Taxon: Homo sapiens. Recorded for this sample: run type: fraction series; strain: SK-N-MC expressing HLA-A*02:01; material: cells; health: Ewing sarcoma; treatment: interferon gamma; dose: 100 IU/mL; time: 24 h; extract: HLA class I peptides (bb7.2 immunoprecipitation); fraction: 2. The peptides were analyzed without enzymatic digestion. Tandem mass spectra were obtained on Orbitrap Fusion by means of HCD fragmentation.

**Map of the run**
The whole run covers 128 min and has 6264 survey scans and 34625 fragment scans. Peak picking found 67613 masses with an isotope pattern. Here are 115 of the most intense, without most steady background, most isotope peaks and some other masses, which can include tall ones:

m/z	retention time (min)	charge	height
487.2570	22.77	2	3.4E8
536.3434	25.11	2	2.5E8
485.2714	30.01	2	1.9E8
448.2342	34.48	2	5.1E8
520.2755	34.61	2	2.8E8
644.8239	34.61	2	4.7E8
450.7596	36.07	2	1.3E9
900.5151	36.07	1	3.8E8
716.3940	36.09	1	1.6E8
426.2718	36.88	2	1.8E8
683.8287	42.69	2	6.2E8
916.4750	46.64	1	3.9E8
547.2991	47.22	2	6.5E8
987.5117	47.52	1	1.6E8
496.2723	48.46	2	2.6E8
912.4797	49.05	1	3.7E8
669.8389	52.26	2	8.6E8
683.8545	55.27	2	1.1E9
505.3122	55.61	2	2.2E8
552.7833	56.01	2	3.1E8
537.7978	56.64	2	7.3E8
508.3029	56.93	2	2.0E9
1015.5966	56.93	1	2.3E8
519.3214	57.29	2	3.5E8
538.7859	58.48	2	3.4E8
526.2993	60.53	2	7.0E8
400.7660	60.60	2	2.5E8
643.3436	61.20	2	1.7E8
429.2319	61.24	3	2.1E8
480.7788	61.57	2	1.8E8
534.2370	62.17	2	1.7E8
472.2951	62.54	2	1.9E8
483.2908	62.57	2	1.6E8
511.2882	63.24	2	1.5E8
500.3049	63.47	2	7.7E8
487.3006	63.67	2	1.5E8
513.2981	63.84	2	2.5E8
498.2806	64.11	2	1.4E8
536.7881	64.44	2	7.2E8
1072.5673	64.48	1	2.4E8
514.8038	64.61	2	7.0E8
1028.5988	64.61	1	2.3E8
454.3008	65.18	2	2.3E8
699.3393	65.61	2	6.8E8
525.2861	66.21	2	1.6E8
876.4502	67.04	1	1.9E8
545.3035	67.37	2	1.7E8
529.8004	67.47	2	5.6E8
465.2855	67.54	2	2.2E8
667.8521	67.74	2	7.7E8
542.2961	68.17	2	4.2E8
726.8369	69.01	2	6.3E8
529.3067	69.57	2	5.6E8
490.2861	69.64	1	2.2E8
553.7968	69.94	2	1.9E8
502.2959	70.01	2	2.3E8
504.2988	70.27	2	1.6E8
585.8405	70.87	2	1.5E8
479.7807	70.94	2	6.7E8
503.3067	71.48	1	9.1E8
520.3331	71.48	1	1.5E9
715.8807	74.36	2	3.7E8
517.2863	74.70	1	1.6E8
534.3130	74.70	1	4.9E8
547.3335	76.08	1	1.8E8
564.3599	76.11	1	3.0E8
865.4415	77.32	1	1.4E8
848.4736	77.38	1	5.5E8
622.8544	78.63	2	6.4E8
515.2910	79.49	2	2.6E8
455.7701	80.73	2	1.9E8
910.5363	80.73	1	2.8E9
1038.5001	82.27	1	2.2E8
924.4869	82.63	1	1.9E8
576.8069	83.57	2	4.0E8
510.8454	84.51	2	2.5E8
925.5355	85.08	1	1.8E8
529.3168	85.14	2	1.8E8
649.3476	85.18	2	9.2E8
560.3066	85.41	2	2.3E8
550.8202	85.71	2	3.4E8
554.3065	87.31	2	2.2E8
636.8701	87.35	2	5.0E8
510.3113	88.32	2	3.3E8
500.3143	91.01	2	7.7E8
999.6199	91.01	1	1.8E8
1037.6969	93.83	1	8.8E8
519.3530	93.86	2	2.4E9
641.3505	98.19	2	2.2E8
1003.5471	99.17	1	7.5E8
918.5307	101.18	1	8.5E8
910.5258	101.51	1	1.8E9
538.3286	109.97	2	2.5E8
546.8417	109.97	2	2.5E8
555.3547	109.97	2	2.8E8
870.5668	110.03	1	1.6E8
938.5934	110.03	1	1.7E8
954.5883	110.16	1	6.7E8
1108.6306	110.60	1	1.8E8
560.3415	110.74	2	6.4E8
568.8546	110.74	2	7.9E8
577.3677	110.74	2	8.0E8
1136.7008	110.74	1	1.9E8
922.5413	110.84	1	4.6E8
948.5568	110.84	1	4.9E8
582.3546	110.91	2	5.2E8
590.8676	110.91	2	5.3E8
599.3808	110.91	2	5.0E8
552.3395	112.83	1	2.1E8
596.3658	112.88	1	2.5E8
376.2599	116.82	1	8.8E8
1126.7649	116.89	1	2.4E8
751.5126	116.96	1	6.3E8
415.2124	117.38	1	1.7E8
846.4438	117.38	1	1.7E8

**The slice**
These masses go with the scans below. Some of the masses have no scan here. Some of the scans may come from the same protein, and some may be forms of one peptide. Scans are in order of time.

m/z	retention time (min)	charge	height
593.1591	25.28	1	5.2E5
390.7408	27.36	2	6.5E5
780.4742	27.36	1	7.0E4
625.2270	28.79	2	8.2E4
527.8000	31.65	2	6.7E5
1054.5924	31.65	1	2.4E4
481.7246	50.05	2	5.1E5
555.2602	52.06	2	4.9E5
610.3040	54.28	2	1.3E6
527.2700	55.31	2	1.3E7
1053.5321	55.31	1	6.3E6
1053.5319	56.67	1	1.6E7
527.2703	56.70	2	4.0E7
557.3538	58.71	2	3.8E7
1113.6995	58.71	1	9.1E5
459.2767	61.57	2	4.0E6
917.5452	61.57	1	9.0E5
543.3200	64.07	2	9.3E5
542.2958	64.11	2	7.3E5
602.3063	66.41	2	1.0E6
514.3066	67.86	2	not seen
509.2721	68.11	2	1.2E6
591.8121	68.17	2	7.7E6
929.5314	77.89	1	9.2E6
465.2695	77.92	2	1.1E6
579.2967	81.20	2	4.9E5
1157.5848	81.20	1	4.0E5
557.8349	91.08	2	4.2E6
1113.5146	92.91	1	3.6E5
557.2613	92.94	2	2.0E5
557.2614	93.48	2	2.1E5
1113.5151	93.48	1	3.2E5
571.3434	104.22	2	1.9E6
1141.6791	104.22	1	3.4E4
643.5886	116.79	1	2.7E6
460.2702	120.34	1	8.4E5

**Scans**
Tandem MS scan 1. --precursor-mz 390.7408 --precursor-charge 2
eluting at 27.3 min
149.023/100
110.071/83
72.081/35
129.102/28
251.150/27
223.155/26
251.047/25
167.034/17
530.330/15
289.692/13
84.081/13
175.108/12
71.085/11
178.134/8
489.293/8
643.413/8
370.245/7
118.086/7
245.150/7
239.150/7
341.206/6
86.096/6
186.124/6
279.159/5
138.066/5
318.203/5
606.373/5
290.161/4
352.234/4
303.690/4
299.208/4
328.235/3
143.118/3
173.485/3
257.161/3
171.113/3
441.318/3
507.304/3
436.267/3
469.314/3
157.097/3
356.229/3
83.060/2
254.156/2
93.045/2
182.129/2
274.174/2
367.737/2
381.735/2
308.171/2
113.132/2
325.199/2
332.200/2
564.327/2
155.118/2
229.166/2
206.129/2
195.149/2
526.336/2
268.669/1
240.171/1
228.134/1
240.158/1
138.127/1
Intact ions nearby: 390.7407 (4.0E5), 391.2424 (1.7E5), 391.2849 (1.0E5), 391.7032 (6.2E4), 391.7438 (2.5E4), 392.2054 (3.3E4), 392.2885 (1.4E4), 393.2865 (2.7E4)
Assignment: HLGKAVGV
Match confidence: very high
Assigned peaks: 118.086: y1 | 175.108: y2 | 274.174: y3 | 530.330: y6 | 643.413: y7 | 251.150: b2 | 308.171: b3 | 436.267: b4 | 507.304: b5 | 254.156: b5++ | 606.373: b6 | 303.690: b6++ | 332.200: b7++ | 157.097: y2-H2O | 290.161: b3-H2O | 489.293: b5-H2O | 245.150: b5-H2O++ | 223.155: a2 | 381.735: precursor-H2O++ | 143.118: internal LG-CO | 171.113: internal LG | 186.124: internal GK | 228.134: internal AVG | 257.161: internal GKA | 299.208: internal LGK | 356.229: internal GKAV | 370.245: internal LGKA | 72.081: imm(V) | 84.081: imm(K-NH3) | 86.096: imm(L/I) | 110.071: imm(H)

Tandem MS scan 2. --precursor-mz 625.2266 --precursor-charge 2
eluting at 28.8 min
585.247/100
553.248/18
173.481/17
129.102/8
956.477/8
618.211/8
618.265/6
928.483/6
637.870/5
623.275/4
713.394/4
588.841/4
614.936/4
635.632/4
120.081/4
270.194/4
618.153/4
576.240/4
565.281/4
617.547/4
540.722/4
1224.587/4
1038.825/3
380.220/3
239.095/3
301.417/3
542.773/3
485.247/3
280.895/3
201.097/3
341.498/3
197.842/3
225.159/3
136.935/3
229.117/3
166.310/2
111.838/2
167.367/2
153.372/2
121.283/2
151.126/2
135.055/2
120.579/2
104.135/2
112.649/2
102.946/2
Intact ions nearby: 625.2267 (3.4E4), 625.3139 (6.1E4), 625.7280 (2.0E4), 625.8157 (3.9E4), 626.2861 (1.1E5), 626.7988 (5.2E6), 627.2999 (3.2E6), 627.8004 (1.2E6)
Assignment: no peptide assigned

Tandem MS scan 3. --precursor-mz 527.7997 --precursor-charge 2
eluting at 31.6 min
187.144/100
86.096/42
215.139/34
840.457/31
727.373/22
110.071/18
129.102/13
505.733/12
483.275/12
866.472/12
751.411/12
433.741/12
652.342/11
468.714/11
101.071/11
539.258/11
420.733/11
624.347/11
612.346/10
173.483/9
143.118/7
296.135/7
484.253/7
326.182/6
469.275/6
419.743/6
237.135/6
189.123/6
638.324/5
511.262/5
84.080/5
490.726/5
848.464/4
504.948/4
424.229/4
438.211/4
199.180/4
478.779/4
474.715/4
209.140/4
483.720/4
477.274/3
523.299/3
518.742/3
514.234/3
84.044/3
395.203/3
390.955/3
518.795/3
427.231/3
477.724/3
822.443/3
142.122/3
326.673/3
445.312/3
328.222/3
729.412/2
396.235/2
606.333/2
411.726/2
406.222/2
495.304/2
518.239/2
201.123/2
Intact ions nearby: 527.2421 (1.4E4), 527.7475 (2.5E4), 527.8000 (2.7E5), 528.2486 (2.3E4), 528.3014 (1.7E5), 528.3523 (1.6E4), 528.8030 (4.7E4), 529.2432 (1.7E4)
Assignment: TLIDKGTHVA
Match confidence: very high
Assigned peaks: 189.123: y2 | 326.182: y3 | 427.231: y4 | 484.253: y5 | 612.346: y6 | 727.373: y7 | 840.457: y8 | 420.733: y8++ | 477.274: y9++ | 215.139: b2 | 328.222: b3 | 729.412: b7 | 866.472: b8 | 433.741: b8++ | 483.275: b9++ | 822.443: y8-H2O | 411.726: y8-H2O++ | 848.464: b8-H2O | 187.144: a2 | 518.795: precursor-H2O++ | 209.140: internal HV-CO | 237.135: internal HV | 296.135: internal GTH | 395.203: internal GTHV | 424.229: internal KGTH | 84.080: imm(K-NH3) | 86.096: imm(L/I) | 110.071: imm(H)

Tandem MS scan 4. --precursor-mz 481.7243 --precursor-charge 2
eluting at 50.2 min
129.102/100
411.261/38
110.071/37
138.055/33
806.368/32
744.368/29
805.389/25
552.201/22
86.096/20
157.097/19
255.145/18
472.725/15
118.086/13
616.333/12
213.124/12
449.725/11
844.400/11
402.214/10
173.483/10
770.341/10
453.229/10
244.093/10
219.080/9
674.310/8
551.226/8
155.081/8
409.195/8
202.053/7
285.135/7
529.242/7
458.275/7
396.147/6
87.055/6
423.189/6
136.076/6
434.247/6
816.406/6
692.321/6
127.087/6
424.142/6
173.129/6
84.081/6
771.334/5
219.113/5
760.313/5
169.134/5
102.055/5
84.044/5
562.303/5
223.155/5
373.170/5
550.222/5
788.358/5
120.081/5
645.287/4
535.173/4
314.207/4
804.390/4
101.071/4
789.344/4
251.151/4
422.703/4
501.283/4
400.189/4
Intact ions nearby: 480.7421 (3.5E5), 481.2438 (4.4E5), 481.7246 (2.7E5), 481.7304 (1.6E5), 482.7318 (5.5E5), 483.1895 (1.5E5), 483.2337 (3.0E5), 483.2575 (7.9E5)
Assignment: AM[Oxidation]DQVFHV
Match confidence: very high
Assigned peaks: 118.086: y1 | 255.145: y2 | 402.214: y3 | 501.283: y4 | 744.368: y6 | 219.080: b2 | 423.189: b7++ | 155.081: b2-CH4SO | 449.725: precursor-CH4SO++ | 84.044: imm(Q-NH3) | 101.071: imm(Q) | 110.071: imm(H) | 120.081: imm(F)

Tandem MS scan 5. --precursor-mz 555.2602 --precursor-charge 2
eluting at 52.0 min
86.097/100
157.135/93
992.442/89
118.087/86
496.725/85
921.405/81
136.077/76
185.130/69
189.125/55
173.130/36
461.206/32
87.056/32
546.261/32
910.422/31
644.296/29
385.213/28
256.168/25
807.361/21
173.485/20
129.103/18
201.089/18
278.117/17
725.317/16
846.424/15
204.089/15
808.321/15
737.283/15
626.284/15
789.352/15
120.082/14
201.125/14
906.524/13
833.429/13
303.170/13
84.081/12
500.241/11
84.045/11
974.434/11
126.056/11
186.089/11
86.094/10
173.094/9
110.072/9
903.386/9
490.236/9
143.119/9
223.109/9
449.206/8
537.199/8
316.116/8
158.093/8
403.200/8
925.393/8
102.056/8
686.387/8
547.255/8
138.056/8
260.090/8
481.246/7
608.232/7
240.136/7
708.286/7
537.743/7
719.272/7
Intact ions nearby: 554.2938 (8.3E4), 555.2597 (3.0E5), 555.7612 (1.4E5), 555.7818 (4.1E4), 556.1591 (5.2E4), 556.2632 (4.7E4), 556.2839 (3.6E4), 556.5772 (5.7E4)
Assignment: ALAEDGSYNAV
Match confidence: very high
Assigned peaks: 118.087: y1 | 189.125: y2 | 303.170: y3 | 725.317: y7 | 925.393: y9 | 185.130: b2 | 256.168: b3 | 385.213: b4 | 500.241: b5 | 644.296: b7 | 807.361: b8 | 921.405: b9 | 992.442: b10 | 449.206: y4-NH3 | 708.286: y7-NH3 | 626.284: b7-H2O | 789.352: b8-H2O | 903.386: b9-H2O | 974.434: b10-H2O | 157.135: a2 | 546.261: precursor-H2O++ | 158.093: internal NA-CO | 173.094: internal AE-CO | 186.089: internal NA | 201.089: internal AE | 260.090: internal DGS | 278.117: internal YN | 316.116: internal AED | 84.045: imm(E-H2O) | 86.097: imm(L/I) | 87.056: imm(N) | 102.056: imm(E) | 136.077: imm(Y)

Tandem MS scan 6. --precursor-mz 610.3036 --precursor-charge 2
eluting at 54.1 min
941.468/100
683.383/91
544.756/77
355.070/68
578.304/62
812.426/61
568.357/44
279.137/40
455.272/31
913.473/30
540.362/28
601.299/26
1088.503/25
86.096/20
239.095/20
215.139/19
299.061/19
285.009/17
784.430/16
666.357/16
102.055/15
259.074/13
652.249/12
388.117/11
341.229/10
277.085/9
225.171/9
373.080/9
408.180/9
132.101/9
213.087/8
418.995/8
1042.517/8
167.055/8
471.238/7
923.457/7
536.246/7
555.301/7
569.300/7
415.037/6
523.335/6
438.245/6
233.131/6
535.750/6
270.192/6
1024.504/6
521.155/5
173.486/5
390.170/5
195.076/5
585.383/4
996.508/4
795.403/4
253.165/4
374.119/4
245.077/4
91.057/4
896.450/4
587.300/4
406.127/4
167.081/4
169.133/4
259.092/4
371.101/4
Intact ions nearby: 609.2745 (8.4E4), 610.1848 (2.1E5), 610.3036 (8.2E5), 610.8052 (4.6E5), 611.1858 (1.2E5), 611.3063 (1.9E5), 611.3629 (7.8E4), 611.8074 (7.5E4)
Assignment: RLANIDEEM[Oxidation]L
Match confidence: very high
Assigned peaks: 132.101: y1 | 279.137: y2 | 408.180: y3 | 652.249: y5 | 270.192: b2 | 341.229: b3 | 455.272: b4 | 568.357: b5 | 683.383: b6 | 812.426: b7 | 941.468: b8 | 471.238: b8++ | 1088.503: b9 | 544.756: b9++ | 215.139: y2-CH4SO | 390.170: y3-H2O | 253.165: b2-NH3 | 438.245: b4-NH3 | 666.357: b6-NH3 | 795.403: b7-NH3 | 923.457: b8-H2O | 1024.504: b9-CH4SO | 535.750: b9-H2O++ | 536.246: b9-NH3++ | 540.362: a5 | 784.430: a7 | 913.473: a8 | 578.304: precursor-CH4SO++ | 601.299: precursor-H2O++ | 245.077: internal DE | 259.074: internal EM[Oxidation]-H2O | 259.092: internal EE | 277.085: internal EM[Oxidation] | 374.119: internal DEE | 388.117: internal EEM[Oxidation]-H2O | 406.127: internal EEM[Oxidation] | 521.155: internal DEEM[Oxidation] | 86.096: imm(L/I) | 102.055: imm(E)

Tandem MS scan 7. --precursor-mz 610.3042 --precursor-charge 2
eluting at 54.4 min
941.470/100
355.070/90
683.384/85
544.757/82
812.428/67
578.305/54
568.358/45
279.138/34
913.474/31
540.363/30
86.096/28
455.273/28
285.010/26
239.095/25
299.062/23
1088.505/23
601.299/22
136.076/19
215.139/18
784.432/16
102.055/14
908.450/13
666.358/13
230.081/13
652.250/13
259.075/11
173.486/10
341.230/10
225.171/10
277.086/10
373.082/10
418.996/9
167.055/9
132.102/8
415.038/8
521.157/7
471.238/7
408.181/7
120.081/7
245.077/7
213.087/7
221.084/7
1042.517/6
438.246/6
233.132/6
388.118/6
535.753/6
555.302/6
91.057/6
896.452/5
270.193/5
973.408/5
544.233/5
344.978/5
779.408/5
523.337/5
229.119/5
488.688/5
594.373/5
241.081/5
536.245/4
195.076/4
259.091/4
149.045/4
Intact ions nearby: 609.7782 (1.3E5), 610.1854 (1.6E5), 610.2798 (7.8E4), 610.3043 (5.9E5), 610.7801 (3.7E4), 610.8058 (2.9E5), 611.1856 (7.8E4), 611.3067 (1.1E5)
The same precursor as scan 6 and at about the same time. Shared peaks include scan 6's b8, b8++, b9, b9++, y1, y2, y3 and y5.
Assignment: RLANIDEEM[Oxidation]L
Match confidence: very high
Assigned peaks: 132.102: y1 | 279.138: y2 | 408.181: y3 | 652.250: y5 | 270.193: b2 | 341.230: b3 | 455.273: b4 | 568.358: b5 | 683.384: b6 | 812.428: b7 | 941.470: b8 | 471.238: b8++ | 1088.505: b9 | 544.757: b9++ | 215.139: y2-CH4SO | 438.246: b4-NH3 | 666.358: b6-NH3 | 535.753: b9-H2O++ | 536.245: b9-NH3++ | 540.363: a5 | 784.432: a7 | 913.474: a8 | 578.305: precursor-CH4SO++ | 601.299: precursor-H2O++ | 229.119: internal ID | 241.081: internal EE-H2O | 245.077: internal DE | 259.075: internal EM[Oxidation]-H2O | 259.091: internal EE | 277.086: internal EM[Oxidation] | 521.157: internal DEEM[Oxidation] | 86.096: imm(L/I) | 102.055: imm(E)

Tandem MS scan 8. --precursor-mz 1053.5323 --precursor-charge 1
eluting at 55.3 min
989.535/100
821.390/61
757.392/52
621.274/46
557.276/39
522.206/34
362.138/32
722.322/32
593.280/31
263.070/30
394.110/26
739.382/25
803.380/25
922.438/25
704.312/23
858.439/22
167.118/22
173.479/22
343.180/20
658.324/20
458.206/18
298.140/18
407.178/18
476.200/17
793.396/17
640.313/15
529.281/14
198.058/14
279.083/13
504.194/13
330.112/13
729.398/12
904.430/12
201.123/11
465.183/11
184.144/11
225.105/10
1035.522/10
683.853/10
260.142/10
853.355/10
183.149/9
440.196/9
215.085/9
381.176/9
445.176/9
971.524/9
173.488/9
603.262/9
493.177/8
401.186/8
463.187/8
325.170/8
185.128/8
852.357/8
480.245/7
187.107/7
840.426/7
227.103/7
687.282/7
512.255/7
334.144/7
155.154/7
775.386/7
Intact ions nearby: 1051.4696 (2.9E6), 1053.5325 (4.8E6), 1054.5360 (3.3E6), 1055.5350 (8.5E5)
Assignment: KMM[Oxidation]DVTVTI
Match confidence: high
Assigned peaks: 260.142: b2 | 407.178: b3 | 522.206: b4 | 621.274: b5 | 722.322: b6 | 821.390: b7 | 922.438: b8 | 343.180: b3-CH4SO | 458.206: b4-CH4SO | 504.194: b4-H2O | 557.276: b5-CH4SO | 603.262: b5-H2O | 658.324: b6-CH4SO | 704.312: b6-H2O | 757.392: b7-CH4SO | 803.380: b7-H2O | 858.439: b8-CH4SO | 904.430: b8-H2O | 593.280: a5 | 793.396: a7 | 989.535: precursor-CH4SO | 1035.522: precursor-H2O | 362.138: internal M[Oxidation]DV | 394.110: internal MM[Oxidation]D | 463.187: internal M[Oxidation]DVT | 493.177: internal MM[Oxidation]DV

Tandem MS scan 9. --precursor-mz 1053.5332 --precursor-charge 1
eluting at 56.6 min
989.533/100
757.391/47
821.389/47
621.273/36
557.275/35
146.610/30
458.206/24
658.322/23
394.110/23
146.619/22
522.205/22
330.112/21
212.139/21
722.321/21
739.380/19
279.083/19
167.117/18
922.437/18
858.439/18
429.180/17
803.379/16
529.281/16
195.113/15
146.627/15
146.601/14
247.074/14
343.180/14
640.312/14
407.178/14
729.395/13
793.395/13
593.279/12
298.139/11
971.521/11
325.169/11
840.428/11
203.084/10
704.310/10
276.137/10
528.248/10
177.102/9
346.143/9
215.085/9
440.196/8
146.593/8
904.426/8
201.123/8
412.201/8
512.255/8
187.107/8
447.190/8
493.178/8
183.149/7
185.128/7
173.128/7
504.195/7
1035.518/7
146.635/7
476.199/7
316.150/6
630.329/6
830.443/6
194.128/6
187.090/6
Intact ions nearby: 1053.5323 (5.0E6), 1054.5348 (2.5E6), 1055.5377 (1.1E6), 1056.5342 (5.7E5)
Same precursor as scan 8. A modification may sit on another residue here, which would move the fragments between the two sites. Shared peaks include scan 8's b3, b4, b5, b6, b7 and b8.
Assignment: KM[Oxidation]MDVTVTI
Match confidence: high
Other contenders: KMM[Oxidation]DVTVTI (very low)
Same sequence; the site is what is uncertain.
Assigned peaks for the leading candidate: 276.137: b2 | 407.178: b3 | 522.205: b4 | 621.273: b5 | 722.321: b6 | 821.389: b7 | 922.437: b8 | 212.139: b2-CH4SO | 343.180: b3-CH4SO | 458.206: b4-CH4SO | 504.195: b4-H2O | 557.275: b5-CH4SO | 658.322: b6-CH4SO | 704.310: b6-H2O | 757.391: b7-CH4SO | 803.379: b7-H2O | 858.439: b8-CH4SO | 904.426: b8-H2O | 593.279: a5 | 793.395: a7 | 989.533: precursor-CH4SO | 1035.518: precursor-H2O | 298.139: internal DVT-H2O | 316.150: internal DVT | 346.143: internal MDV | 394.110: internal M[Oxidation]MD | 447.190: internal MDVT | 493.178: internal M[Oxidation]MDV

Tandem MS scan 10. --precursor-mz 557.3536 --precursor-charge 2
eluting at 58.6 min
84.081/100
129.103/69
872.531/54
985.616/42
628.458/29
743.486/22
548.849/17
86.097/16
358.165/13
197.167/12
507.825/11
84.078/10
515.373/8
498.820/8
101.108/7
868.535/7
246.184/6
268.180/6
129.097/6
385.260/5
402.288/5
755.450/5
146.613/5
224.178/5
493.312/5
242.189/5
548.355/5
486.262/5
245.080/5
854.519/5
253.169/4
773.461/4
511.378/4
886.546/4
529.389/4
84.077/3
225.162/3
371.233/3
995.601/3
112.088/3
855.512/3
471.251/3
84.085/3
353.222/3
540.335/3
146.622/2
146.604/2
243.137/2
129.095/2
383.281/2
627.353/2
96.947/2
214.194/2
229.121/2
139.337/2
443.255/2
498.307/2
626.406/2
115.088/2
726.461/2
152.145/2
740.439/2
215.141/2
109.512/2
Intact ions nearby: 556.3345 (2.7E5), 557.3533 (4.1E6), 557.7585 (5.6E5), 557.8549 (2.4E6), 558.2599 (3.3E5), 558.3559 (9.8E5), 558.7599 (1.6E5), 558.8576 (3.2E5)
Assignment: KLEDLLRKV
Match confidence: very high
Assigned peaks: 246.184: y2 | 402.288: y3 | 515.373: y4 | 628.458: y5 | 743.486: y6 | 872.531: y7 | 985.616: y8 | 493.312: y8++ | 242.189: b2 | 371.233: b3 | 486.262: b4 | 868.535: b7 | 498.820: b8++ | 385.260: y3-NH3 | 726.461: y6-NH3 | 854.519: y7-H2O | 224.178: b2-H2O | 225.162: b2-NH3 | 353.222: b3-H2O | 101.108: a1 | 214.194: a2 | 548.355: precursor-H2O++ | 548.849: precursor-NH3++ | 215.141: internal LE-CO | 229.121: internal DL | 243.137: internal LE | 245.080: internal ED | 358.165: internal LED | 383.281: internal LLR | 471.251: internal LEDL | 498.307: internal DLLR | 511.378: internal LLRK | 84.081: imm(K-NH3) | 86.097: imm(L/I) | 112.088: imm(R-NH3)

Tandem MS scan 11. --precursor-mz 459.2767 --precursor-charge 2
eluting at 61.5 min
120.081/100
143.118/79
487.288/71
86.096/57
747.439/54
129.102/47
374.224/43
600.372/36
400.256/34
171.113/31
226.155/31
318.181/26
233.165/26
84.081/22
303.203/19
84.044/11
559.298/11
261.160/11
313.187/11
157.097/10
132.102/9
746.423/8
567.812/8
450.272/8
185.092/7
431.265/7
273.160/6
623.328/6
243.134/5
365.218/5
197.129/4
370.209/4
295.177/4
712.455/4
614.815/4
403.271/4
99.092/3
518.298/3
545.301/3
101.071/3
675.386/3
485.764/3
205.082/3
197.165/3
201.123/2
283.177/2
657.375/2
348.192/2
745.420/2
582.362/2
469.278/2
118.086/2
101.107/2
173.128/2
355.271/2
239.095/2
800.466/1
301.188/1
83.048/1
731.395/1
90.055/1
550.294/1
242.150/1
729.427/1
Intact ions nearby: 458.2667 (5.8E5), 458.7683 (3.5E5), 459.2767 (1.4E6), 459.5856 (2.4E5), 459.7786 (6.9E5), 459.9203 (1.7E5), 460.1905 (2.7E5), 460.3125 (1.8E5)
Assignment: GIFISPKGV
Match confidence: very high
Assigned peaks: 118.086: y1 | 303.203: y3 | 400.256: y4 | 487.288: y5 | 600.372: y6 | 747.439: y7 | 374.224: y7++ | 171.113: b2 | 318.181: b3 | 431.265: b4 | 518.298: b5 | 800.466: b8 | 157.097: y2-H2O | 469.278: y5-H2O | 582.362: y6-H2O | 729.427: y7-H2O | 365.218: y7-H2O++ | 143.118: a2 | 403.271: a4 | 450.272: precursor-H2O++ | 173.128: internal IS-CO | 185.092: internal SP | 201.123: internal IS | 226.155: internal PK | 233.165: internal IF-CO | 261.160: internal IF | 283.177: internal PKG | 295.177: internal SPK-H2O | 313.187: internal SPK | 348.192: internal FIS | 370.209: internal SPKG | 84.081: imm(K-NH3) | 86.096: imm(L/I) | 101.107: imm(K) | 120.081: imm(F)

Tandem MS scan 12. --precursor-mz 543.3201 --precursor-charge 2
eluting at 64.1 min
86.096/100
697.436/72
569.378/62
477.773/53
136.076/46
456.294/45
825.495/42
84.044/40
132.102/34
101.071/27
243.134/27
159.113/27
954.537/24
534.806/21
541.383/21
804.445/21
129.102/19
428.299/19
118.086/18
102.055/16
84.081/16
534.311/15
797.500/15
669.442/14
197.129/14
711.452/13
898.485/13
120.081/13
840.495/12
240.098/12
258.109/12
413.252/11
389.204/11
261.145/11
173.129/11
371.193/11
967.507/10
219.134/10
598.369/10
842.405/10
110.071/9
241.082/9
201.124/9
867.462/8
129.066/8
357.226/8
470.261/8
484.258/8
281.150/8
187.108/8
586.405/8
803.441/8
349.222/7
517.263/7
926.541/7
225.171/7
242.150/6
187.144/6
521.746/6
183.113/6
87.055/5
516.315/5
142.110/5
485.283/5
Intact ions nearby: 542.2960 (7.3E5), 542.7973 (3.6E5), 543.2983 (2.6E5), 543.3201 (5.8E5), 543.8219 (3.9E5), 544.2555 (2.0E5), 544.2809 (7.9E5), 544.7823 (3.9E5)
Assignment: RLSVLQQEL
Match confidence: very high
Assigned peaks: 132.102: y1 | 261.145: y2 | 389.204: y3 | 517.263: y4 | 357.226: b3 | 456.294: b4 | 569.378: b5 | 697.436: b6 | 349.222: b6++ | 825.495: b7 | 413.252: b7++ | 954.537: b8 | 477.773: b8++ | 243.134: y2-H2O | 371.193: y3-H2O | 428.299: a4 | 541.383: a5 | 669.442: a6 | 797.500: a7 | 926.541: a8 | 534.311: precursor-H2O++ | 534.806: precursor-NH3++ | 159.113: internal SV-CO | 173.129: internal LS-CO | 183.113: internal LS-H2O | 187.108: internal SV | 201.124: internal LS | 240.098: internal QE-H2O | 242.150: internal LQ | 258.109: internal QE | 84.044: imm(E-H2O) | 86.096: imm(L/I) | 101.071: imm(Q) | 102.055: imm(E)

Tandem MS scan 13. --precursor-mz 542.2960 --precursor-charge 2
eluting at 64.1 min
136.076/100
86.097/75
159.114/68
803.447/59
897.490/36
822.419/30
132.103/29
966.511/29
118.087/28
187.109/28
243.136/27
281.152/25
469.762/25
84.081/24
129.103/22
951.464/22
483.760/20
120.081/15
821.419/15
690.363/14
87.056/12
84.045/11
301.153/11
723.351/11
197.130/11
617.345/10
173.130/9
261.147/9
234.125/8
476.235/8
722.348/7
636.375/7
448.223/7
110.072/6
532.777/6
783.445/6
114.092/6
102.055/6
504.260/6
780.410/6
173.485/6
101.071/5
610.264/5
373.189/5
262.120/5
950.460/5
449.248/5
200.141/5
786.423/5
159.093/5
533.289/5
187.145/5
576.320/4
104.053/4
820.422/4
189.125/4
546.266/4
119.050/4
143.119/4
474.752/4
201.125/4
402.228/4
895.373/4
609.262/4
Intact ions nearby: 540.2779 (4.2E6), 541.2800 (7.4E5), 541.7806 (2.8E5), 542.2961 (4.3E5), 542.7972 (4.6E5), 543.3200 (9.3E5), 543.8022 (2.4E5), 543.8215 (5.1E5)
Assignment: SVNFKNIYV
Match confidence: very high
Assigned peaks: 118.087: y1 | 281.152: y2 | 636.375: y5 | 783.445: y6 | 897.490: y7 | 449.248: y7++ | 187.109: b2 | 301.153: b3 | 448.223: b4 | 576.320: b5 | 690.363: b6 | 803.447: b7 | 402.228: b7++ | 966.511: b8 | 483.760: b8++ | 786.423: b7-NH3 | 474.752: b8-H2O++ | 159.114: a2 | 533.289: precursor-H2O++ | 234.125: internal NF-CO | 262.120: internal NF | 504.260: internal NFKN | 84.081: imm(K-NH3) | 86.097: imm(L/I) | 87.056: imm(N) | 120.081: imm(F) | 136.076: imm(Y)

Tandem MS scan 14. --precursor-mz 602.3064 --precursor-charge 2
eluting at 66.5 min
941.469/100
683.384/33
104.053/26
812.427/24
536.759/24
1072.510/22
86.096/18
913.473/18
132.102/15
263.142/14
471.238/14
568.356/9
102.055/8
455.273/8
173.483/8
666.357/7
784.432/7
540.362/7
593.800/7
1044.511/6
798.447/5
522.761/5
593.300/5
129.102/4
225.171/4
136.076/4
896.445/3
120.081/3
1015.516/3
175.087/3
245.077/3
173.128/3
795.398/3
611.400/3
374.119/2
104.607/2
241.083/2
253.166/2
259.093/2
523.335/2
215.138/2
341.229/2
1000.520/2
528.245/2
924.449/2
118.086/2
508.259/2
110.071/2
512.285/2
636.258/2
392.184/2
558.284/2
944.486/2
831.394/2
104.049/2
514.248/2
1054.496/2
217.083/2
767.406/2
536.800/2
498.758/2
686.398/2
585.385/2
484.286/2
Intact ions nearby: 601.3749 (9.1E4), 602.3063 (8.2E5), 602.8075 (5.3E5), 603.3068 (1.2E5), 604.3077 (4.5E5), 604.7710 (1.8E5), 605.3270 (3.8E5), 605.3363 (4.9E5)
Relative to scan 6, the neutral mass is about 15.99 Da lighter. Shared peaks include scan 6's b3, b4, b5, b6, b7, b8, b8++ and y1. Shifted by that mass, divided by the ion's charge: that scan's b9 to 1072.510, b9++ to 536.759, y2 to 263.142, y3 to 392.184, y5 to 636.258.
Assignment: RLANIDEEML
Match confidence: very high
Assigned peaks: 132.102: y1 | 263.142: y2 | 392.184: y3 | 636.258: y5 | 341.229: b3 | 455.273: b4 | 568.356: b5 | 683.384: b6 | 812.427: b7 | 941.469: b8 | 471.238: b8++ | 1072.510: b9 | 536.759: b9++ | 253.166: b2-NH3 | 666.357: b6-NH3 | 795.398: b7-NH3 | 924.449: b8-NH3 | 1054.496: b9-H2O | 528.245: b9-NH3++ | 540.362: a5 | 784.432: a7 | 913.473: a8 | 1044.511: a9 | 593.300: precursor-H2O++ | 217.083: internal DE-CO | 241.083: internal EE-H2O | 245.077: internal DE | 259.093: internal EE | 374.119: internal DEE | 86.096: imm(L/I) | 102.055: imm(E) | 104.053: imm(M) | 593.800: precursor-H2O++ isotope

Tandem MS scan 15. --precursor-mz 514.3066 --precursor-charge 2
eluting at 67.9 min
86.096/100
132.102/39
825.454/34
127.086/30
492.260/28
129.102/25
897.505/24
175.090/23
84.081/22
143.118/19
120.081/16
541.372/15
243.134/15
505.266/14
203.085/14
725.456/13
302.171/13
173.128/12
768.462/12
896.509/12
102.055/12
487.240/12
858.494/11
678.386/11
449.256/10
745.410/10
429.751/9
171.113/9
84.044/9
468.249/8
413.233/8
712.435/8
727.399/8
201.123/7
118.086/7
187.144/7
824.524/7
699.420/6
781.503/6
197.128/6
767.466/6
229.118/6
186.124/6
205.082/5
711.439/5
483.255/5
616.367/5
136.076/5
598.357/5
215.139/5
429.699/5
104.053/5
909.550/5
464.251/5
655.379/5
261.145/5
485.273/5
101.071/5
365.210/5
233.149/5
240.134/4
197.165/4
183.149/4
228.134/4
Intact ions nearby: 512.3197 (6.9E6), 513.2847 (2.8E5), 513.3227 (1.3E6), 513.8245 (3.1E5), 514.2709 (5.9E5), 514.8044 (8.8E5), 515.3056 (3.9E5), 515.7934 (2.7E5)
Assignment: KLVSLPEEI
Match confidence: low
Other contenders: KLVSIPEEI (very low)
The I/L forms fit the peaks equally well.
Assigned peaks for the leading candidate: 132.102: y1 | 261.145: y2 | 487.240: y4 | 541.372: b5 | 767.466: b7 | 896.509: b8 | 243.134: y2-H2O | 84.044: imm(E-H2O) | 84.081: imm(K-NH3) | 86.096: imm(L/I) | 102.055: imm(E)

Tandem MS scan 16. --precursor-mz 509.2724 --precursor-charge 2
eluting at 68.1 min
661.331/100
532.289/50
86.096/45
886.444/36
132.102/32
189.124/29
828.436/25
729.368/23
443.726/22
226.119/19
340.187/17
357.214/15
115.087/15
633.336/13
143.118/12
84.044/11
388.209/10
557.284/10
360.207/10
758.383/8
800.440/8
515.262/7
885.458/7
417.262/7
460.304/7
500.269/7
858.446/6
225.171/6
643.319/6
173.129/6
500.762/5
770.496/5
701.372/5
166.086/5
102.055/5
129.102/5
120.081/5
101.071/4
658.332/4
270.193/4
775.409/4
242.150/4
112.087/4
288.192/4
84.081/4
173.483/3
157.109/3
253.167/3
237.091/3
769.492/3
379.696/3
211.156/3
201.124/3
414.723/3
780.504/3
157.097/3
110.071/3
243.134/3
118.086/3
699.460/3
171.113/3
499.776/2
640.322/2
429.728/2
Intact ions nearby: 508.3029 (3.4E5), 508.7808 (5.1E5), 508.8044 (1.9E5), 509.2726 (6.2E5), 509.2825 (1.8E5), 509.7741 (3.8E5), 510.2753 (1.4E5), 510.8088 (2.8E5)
Assignment: RLFDEPQL
Match confidence: very high
Assigned peaks: 132.102: y1 | 357.214: y3 | 270.193: b2 | 417.262: b3 | 532.289: b4 | 661.331: b5 | 758.383: b6 | 379.696: b6++ | 886.444: b7 | 443.726: b7++ | 242.150: y2-H2O | 243.134: y2-NH3 | 340.187: y3-NH3 | 253.167: b2-NH3 | 515.262: b4-NH3 | 643.319: b5-H2O | 633.336: a5 | 858.446: a7 | 500.269: precursor-H2O++ | 500.762: precursor-NH3++ | 226.119: internal PQ | 84.044: imm(E-H2O) | 86.096: imm(L/I) | 101.071: imm(Q) | 102.055: imm(E) | 112.087: imm(R-NH3) | 120.081: imm(F)

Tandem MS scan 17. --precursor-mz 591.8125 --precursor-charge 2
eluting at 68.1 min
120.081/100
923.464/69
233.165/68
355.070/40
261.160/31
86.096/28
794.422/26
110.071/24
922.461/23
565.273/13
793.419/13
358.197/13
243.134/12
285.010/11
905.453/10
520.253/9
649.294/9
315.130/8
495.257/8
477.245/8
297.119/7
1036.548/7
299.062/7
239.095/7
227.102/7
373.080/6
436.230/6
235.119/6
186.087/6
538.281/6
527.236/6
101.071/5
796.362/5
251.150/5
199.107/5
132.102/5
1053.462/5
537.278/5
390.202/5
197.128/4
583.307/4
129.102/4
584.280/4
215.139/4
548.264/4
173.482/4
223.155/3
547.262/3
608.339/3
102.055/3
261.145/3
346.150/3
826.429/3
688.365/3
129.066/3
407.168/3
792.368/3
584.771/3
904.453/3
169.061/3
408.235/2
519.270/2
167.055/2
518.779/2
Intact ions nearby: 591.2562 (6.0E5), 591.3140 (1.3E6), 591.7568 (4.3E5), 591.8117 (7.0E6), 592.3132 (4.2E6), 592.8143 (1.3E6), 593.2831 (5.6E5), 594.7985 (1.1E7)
Assignment: FLEGQIHPEL
Match confidence: very high
Assigned peaks: 132.102: y1 | 261.145: y2 | 358.197: y3 | 495.257: y4 | 608.339: y5 | 793.419: y7 | 261.160: b2 | 390.202: b3 | 688.365: b6 | 243.134: y2-H2O | 477.245: y4-H2O | 905.453: b8-NH3 | 233.165: a2 | 186.087: internal GQ | 199.107: internal PE-CO | 223.155: internal IH-CO | 227.102: internal PE | 235.119: internal HP | 251.150: internal IH | 297.119: internal EGQ-H2O | 315.130: internal EGQ | 436.230: internal GQIH | 86.096: imm(L/I) | 101.071: imm(Q) | 102.055: imm(E) | 110.071: imm(H) | 120.081: imm(F)

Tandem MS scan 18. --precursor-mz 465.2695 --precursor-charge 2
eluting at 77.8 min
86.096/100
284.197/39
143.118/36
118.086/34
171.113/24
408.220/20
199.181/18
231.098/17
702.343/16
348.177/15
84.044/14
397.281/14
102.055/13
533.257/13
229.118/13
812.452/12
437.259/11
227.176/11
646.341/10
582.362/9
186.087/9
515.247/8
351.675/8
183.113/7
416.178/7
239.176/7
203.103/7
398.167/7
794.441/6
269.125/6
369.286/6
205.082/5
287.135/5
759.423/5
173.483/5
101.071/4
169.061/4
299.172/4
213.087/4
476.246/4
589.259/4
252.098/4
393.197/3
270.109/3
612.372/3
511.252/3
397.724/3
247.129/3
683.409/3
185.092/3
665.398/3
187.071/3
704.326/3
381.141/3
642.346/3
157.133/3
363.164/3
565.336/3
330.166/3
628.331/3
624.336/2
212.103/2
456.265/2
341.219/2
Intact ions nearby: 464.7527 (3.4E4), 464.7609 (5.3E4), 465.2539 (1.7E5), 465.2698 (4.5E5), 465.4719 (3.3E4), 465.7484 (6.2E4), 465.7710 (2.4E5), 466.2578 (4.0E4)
Assignment: GLLIGQTEV
Match confidence: very high
Assigned peaks: 118.086: y1 | 247.129: y2 | 348.177: y3 | 533.257: y5 | 646.341: y6 | 759.423: y7 | 171.113: b2 | 284.197: b3 | 397.281: b4 | 582.362: b6 | 683.409: b7 | 812.452: b8 | 229.118: y2-H2O | 330.166: y3-H2O | 515.247: y5-H2O | 628.331: y6-H2O | 565.336: b6-NH3 | 665.398: b7-H2O | 794.441: b8-H2O | 143.118: a2 | 369.286: a4 | 456.265: precursor-H2O++ | 186.087: internal GQ | 199.181: internal LL-CO | 203.103: internal TE-CO | 213.087: internal TE-H2O | 227.176: internal LL | 231.098: internal TE | 269.125: internal GQT-H2O | 287.135: internal GQT | 299.172: internal IGQ | 416.178: internal GQTE | 84.044: imm(E-H2O) | 86.096: imm(L/I) | 101.071: imm(Q) | 102.055: imm(E)

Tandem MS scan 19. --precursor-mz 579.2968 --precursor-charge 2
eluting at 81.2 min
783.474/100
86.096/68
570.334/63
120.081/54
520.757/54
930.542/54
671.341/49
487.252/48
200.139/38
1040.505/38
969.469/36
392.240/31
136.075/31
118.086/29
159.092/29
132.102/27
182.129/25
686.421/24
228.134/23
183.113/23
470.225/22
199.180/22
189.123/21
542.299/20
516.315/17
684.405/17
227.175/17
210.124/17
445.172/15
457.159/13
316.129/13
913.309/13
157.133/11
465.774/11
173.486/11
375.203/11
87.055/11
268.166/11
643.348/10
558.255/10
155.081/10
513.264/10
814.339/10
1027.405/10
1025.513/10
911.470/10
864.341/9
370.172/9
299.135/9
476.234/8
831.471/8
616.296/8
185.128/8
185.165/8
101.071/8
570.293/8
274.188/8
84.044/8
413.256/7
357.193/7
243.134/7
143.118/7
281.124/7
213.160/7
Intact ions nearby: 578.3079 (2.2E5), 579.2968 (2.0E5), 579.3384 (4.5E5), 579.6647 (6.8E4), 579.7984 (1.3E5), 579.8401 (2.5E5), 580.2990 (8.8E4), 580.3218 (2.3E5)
Assignment: ILWEEPSNAV
Match confidence: very high
Assigned peaks: 118.086: y1 | 189.123: y2 | 487.252: y5 | 616.296: y6 | 227.175: b2 | 413.256: b3 | 542.299: b4 | 671.341: b5 | 969.469: b8 | 1040.505: b9 | 470.225: y5-NH3 | 199.180: a2 | 643.348: a5 | 570.293: precursor-H2O++ | 281.124: internal PSN-H2O | 299.135: internal PSN | 370.172: internal PSNA | 445.172: internal WEE | 558.255: internal LWEE | 84.044: imm(E-H2O) | 86.096: imm(L/I) | 87.055: imm(N) | 159.092: imm(W)
Further peaks fit a co-eluting peptide: QVFPGLLERV (2+, m/z 579.34): 228.134: b2 | 274.188: y2 | 375.203: b3 | 516.315: y4 | 686.421: y6 | 783.474: y7 | 930.542: y8

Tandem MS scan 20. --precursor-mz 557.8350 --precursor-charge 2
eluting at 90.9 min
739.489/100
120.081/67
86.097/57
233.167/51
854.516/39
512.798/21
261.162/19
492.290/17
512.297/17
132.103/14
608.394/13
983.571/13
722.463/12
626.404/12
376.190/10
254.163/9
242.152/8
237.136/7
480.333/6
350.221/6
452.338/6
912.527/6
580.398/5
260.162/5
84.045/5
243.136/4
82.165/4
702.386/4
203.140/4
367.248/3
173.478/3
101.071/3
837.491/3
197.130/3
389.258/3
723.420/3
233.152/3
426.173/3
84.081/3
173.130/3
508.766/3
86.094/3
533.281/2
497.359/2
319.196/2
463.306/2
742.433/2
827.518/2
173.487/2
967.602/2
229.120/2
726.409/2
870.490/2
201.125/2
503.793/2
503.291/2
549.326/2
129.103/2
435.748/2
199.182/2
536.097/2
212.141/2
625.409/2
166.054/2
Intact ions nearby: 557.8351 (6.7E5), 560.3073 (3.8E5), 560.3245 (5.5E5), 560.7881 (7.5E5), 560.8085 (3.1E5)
Assignment: FIDPRLLQI
Match confidence: very high
Assigned peaks: 132.103: y1 | 260.162: y2 | 739.489: y6 | 854.516: y7 | 967.602: y8 | 261.162: b2 | 376.190: b3 | 742.433: b6 | 983.571: b8 | 492.290: b8++ | 242.152: y2-H2O | 243.136: y2-NH3 | 625.409: y5-NH3 | 722.463: y6-NH3 | 233.167: a2 | 549.326: precursor-NH3++ | 201.125: internal ID-CO | 229.120: internal ID | 254.163: internal PR | 367.248: internal PRL | 480.333: internal PRLL | 608.394: internal PRLLQ | 84.045: imm(Q-NH3) | 86.097: imm(L/I) | 101.071: imm(Q) | 120.081: imm(F)
Further peaks fit a co-eluting peptide: KLFPDTPLAL (2+, m/z 557.83): 203.140: y2 | 389.258: b3 | 702.386: b6 | 726.409: y7 | 912.527: b8

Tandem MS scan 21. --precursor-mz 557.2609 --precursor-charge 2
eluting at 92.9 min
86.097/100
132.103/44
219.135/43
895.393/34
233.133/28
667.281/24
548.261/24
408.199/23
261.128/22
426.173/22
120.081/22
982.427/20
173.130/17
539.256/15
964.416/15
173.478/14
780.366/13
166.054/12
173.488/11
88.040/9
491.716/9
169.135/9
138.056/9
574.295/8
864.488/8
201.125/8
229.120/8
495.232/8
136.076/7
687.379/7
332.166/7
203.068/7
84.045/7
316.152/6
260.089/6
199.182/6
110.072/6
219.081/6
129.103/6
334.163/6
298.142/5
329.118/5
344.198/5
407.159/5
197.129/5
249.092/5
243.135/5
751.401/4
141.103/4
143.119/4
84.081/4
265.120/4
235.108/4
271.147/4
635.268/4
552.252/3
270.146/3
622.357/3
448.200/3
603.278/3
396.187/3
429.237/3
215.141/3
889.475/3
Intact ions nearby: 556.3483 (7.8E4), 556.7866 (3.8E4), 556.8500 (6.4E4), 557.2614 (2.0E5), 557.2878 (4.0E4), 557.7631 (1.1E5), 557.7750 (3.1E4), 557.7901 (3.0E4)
Assignment: M[Oxidation]LFSGDLDSL
Match confidence: very high
Assigned peaks: 132.103: y1 | 219.135: y2 | 334.163: y3 | 261.128: b2 | 408.199: b3 | 495.232: b4 | 552.252: b5 | 667.281: b6 | 780.366: b7 | 895.393: b8 | 982.427: b9 | 201.125: y2-H2O | 316.152: y3-H2O | 429.237: y4-H2O | 197.129: b2-CH4SO | 344.198: b3-CH4SO | 603.278: b6-CH4SO | 964.416: b9-H2O | 233.133: a2 | 548.261: precursor-H2O++ | 203.068: internal DS | 229.120: internal DL | 235.108: internal FS | 260.089: internal SGD | 407.159: internal FSGD | 86.097: imm(L/I) | 88.040: imm(D) | 120.081: imm(F)

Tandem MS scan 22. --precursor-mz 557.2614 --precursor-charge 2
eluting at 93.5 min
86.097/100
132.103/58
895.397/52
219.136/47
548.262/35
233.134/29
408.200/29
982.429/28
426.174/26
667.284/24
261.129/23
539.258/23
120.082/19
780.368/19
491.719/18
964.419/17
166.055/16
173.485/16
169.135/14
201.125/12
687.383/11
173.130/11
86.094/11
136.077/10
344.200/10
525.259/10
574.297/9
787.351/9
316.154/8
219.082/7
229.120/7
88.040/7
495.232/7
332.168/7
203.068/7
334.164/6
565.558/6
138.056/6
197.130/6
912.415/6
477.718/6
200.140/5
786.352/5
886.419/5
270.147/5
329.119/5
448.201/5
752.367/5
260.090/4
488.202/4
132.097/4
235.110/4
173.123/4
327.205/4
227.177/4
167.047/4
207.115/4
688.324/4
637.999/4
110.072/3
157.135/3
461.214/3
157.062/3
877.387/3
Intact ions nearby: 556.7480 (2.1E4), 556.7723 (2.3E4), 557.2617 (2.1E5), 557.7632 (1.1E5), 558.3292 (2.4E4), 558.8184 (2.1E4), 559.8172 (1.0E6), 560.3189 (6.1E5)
Same precursor as scan 21. Recurring here: that scan's b4, b6, b7, b8, b9, y1, y2 and y3.
Assignment: M[Oxidation]LFSGDLDSL
Match confidence: very high
Assigned peaks: 132.103: y1 | 219.136: y2 | 334.164: y3 | 261.129: b2 | 408.200: b3 | 495.232: b4 | 667.284: b6 | 780.368: b7 | 895.397: b8 | 982.429: b9 | 201.125: y2-H2O | 316.154: y3-H2O | 688.324: y7-H2O | 197.130: b2-CH4SO | 344.200: b3-CH4SO | 877.387: b8-H2O | 964.419: b9-H2O | 233.134: a2 | 752.367: a7 | 548.262: precursor-H2O++ | 203.068: internal DS | 207.115: internal FS-CO | 229.120: internal DL | 235.110: internal FS | 260.090: internal SGD | 86.097: imm(L/I) | 88.040: imm(D) | 120.082: imm(F)

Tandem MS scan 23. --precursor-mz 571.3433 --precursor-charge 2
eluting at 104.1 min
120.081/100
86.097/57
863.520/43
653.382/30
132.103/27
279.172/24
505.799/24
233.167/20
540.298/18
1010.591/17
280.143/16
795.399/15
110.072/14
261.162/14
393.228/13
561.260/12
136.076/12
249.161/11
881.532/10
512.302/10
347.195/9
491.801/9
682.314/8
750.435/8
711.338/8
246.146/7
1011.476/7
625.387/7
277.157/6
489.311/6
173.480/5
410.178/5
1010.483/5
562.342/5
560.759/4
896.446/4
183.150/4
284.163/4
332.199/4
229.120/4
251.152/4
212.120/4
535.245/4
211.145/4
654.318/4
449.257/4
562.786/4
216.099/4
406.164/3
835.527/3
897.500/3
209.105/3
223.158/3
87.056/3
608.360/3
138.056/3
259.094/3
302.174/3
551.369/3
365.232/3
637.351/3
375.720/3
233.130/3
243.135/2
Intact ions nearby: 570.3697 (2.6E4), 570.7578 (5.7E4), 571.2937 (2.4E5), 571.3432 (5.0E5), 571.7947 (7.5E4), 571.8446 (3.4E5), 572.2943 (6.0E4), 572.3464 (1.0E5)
Assignment: FLAAHIPLFL
Match confidence: very high
Assigned peaks: 132.103: y1 | 279.172: y2 | 489.311: y4 | 881.532: y8 | 261.162: b2 | 332.199: b3 | 540.298: b5 | 653.382: b6 | 750.435: b7 | 375.720: b7++ | 863.520: b8 | 1010.591: b9 | 505.799: b9++ | 233.167: a2 | 512.302: a5 | 625.387: a6 | 835.527: a8 | 562.342: precursor-H2O++ | 183.150: internal IP-CO | 209.105: internal AH | 211.145: internal IP | 223.158: internal HI-CO | 251.152: internal HI | 280.143: internal AAH | 393.228: internal LAAH | 86.097: imm(L/I) | 110.072: imm(H) | 120.081: imm(F)
Further peaks fit a co-eluting peptide: YLEEFITNI (2+, m/z 571.29): 246.146: y2 | 277.157: b2 | 347.195: y3 | 535.245: b4 | 682.314: b5 | 795.399: b6 | 896.446: b7

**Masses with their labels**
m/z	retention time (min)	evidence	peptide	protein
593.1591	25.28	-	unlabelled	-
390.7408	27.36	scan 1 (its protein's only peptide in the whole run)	HLGKAVGV	TMEM65 (rests on one peptide)
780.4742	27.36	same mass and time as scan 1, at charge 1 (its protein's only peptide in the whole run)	HLGKAVGV	TMEM65 (rests on one peptide)
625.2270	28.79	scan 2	unlabelled	-
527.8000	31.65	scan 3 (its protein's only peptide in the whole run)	TLIDKGTHVA	TBC1D31 (rests on one peptide)
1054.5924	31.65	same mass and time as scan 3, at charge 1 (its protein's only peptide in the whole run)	TLIDKGTHVA	TBC1D31 (rests on one peptide)
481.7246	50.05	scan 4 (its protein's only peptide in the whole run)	AM[Oxidation]DQVFHV	LPP (rests on one peptide)
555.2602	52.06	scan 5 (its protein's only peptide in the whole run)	ALAEDGSYNAV	SFSWAP (rests on one peptide)
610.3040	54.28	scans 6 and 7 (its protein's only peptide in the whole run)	RLANIDEEM[Oxidation]L	RARS1 (rests on one peptide)
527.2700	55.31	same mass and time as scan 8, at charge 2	KMM[Oxidation]DVTVTI	NOMO1 (or a close relative)
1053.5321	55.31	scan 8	KMM[Oxidation]DVTVTI	NOMO1 (or a close relative)
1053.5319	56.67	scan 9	KM[Oxidation]MDVTVTI (site uncertain)	NOMO1 (or a close relative)
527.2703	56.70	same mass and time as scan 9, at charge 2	KM[Oxidation]MDVTVTI (site uncertain)	NOMO1 (or a close relative)
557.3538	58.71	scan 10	KLEDLLRKV	XRCC6
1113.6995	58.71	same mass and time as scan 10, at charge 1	KLEDLLRKV	XRCC6
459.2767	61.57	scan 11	GIFISPKGV	SLC7A11 (or a close relative)
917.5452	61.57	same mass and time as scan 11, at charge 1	GIFISPKGV	SLC7A11 (or a close relative)
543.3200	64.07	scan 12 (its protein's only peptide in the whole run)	RLSVLQQEL	MTCL2 (rests on one peptide)
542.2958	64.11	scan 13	SVNFKNIYV	XRCC6
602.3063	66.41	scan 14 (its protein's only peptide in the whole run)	RLANIDEEML	RARS1 (rests on one peptide)
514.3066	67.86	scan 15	KLVSLPEEI (I or L uncertain)	LRCH3 (or a close relative)
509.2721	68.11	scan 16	RLFDEPQL	BTBD1 (or a close relative)
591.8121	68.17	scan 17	FLEGQIHPEL	NOMO1 (or a close relative)
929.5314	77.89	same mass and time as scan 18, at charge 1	GLLIGQTEV	PAICS
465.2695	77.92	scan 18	GLLIGQTEV	PAICS
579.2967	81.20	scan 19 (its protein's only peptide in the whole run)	ILWEEPSNAV	ZNF891 (rests on one peptide)
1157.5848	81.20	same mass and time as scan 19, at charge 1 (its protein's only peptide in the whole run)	ILWEEPSNAV	ZNF891 (rests on one peptide)
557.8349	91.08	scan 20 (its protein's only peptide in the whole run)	FIDPRLLQI	MAP4K4 (rests on one peptide)
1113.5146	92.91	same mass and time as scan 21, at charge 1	M[Oxidation]LFSGDLDSL	SLC7A11
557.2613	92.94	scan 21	M[Oxidation]LFSGDLDSL	SLC7A11
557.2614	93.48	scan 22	M[Oxidation]LFSGDLDSL	SLC7A11
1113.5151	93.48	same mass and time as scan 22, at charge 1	M[Oxidation]LFSGDLDSL	SLC7A11
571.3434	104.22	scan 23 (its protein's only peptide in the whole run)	FLAAHIPLFL	CNOT9 (rests on one peptide)
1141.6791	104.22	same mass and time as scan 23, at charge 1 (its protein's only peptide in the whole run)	FLAAHIPLFL	CNOT9 (rests on one peptide)
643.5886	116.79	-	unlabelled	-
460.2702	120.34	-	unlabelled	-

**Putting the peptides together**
- Scans 8, 9 and 17: 2 peptides of BOS complex subunit NOMO1 (NOMO1, Q15155). These scans cover residues 676-684 and 802-811 of its 1222 residues. Each could also come from a close relative.
- Scans 10 and 13: 2 peptides of X-ray repair cross-complementing protein 6 (XRCC6, P12956). These scans cover residues 96-104 and 238-246 of its 609 residues.
- Scans 11, 21 and 22: 2 peptides of Cystine/glutamate transporter (SLC7A11, Q9UPY5). These scans cover residues 61-69 and 379-388 of its 501 residues. 1 of the peptides could also come from a close relative.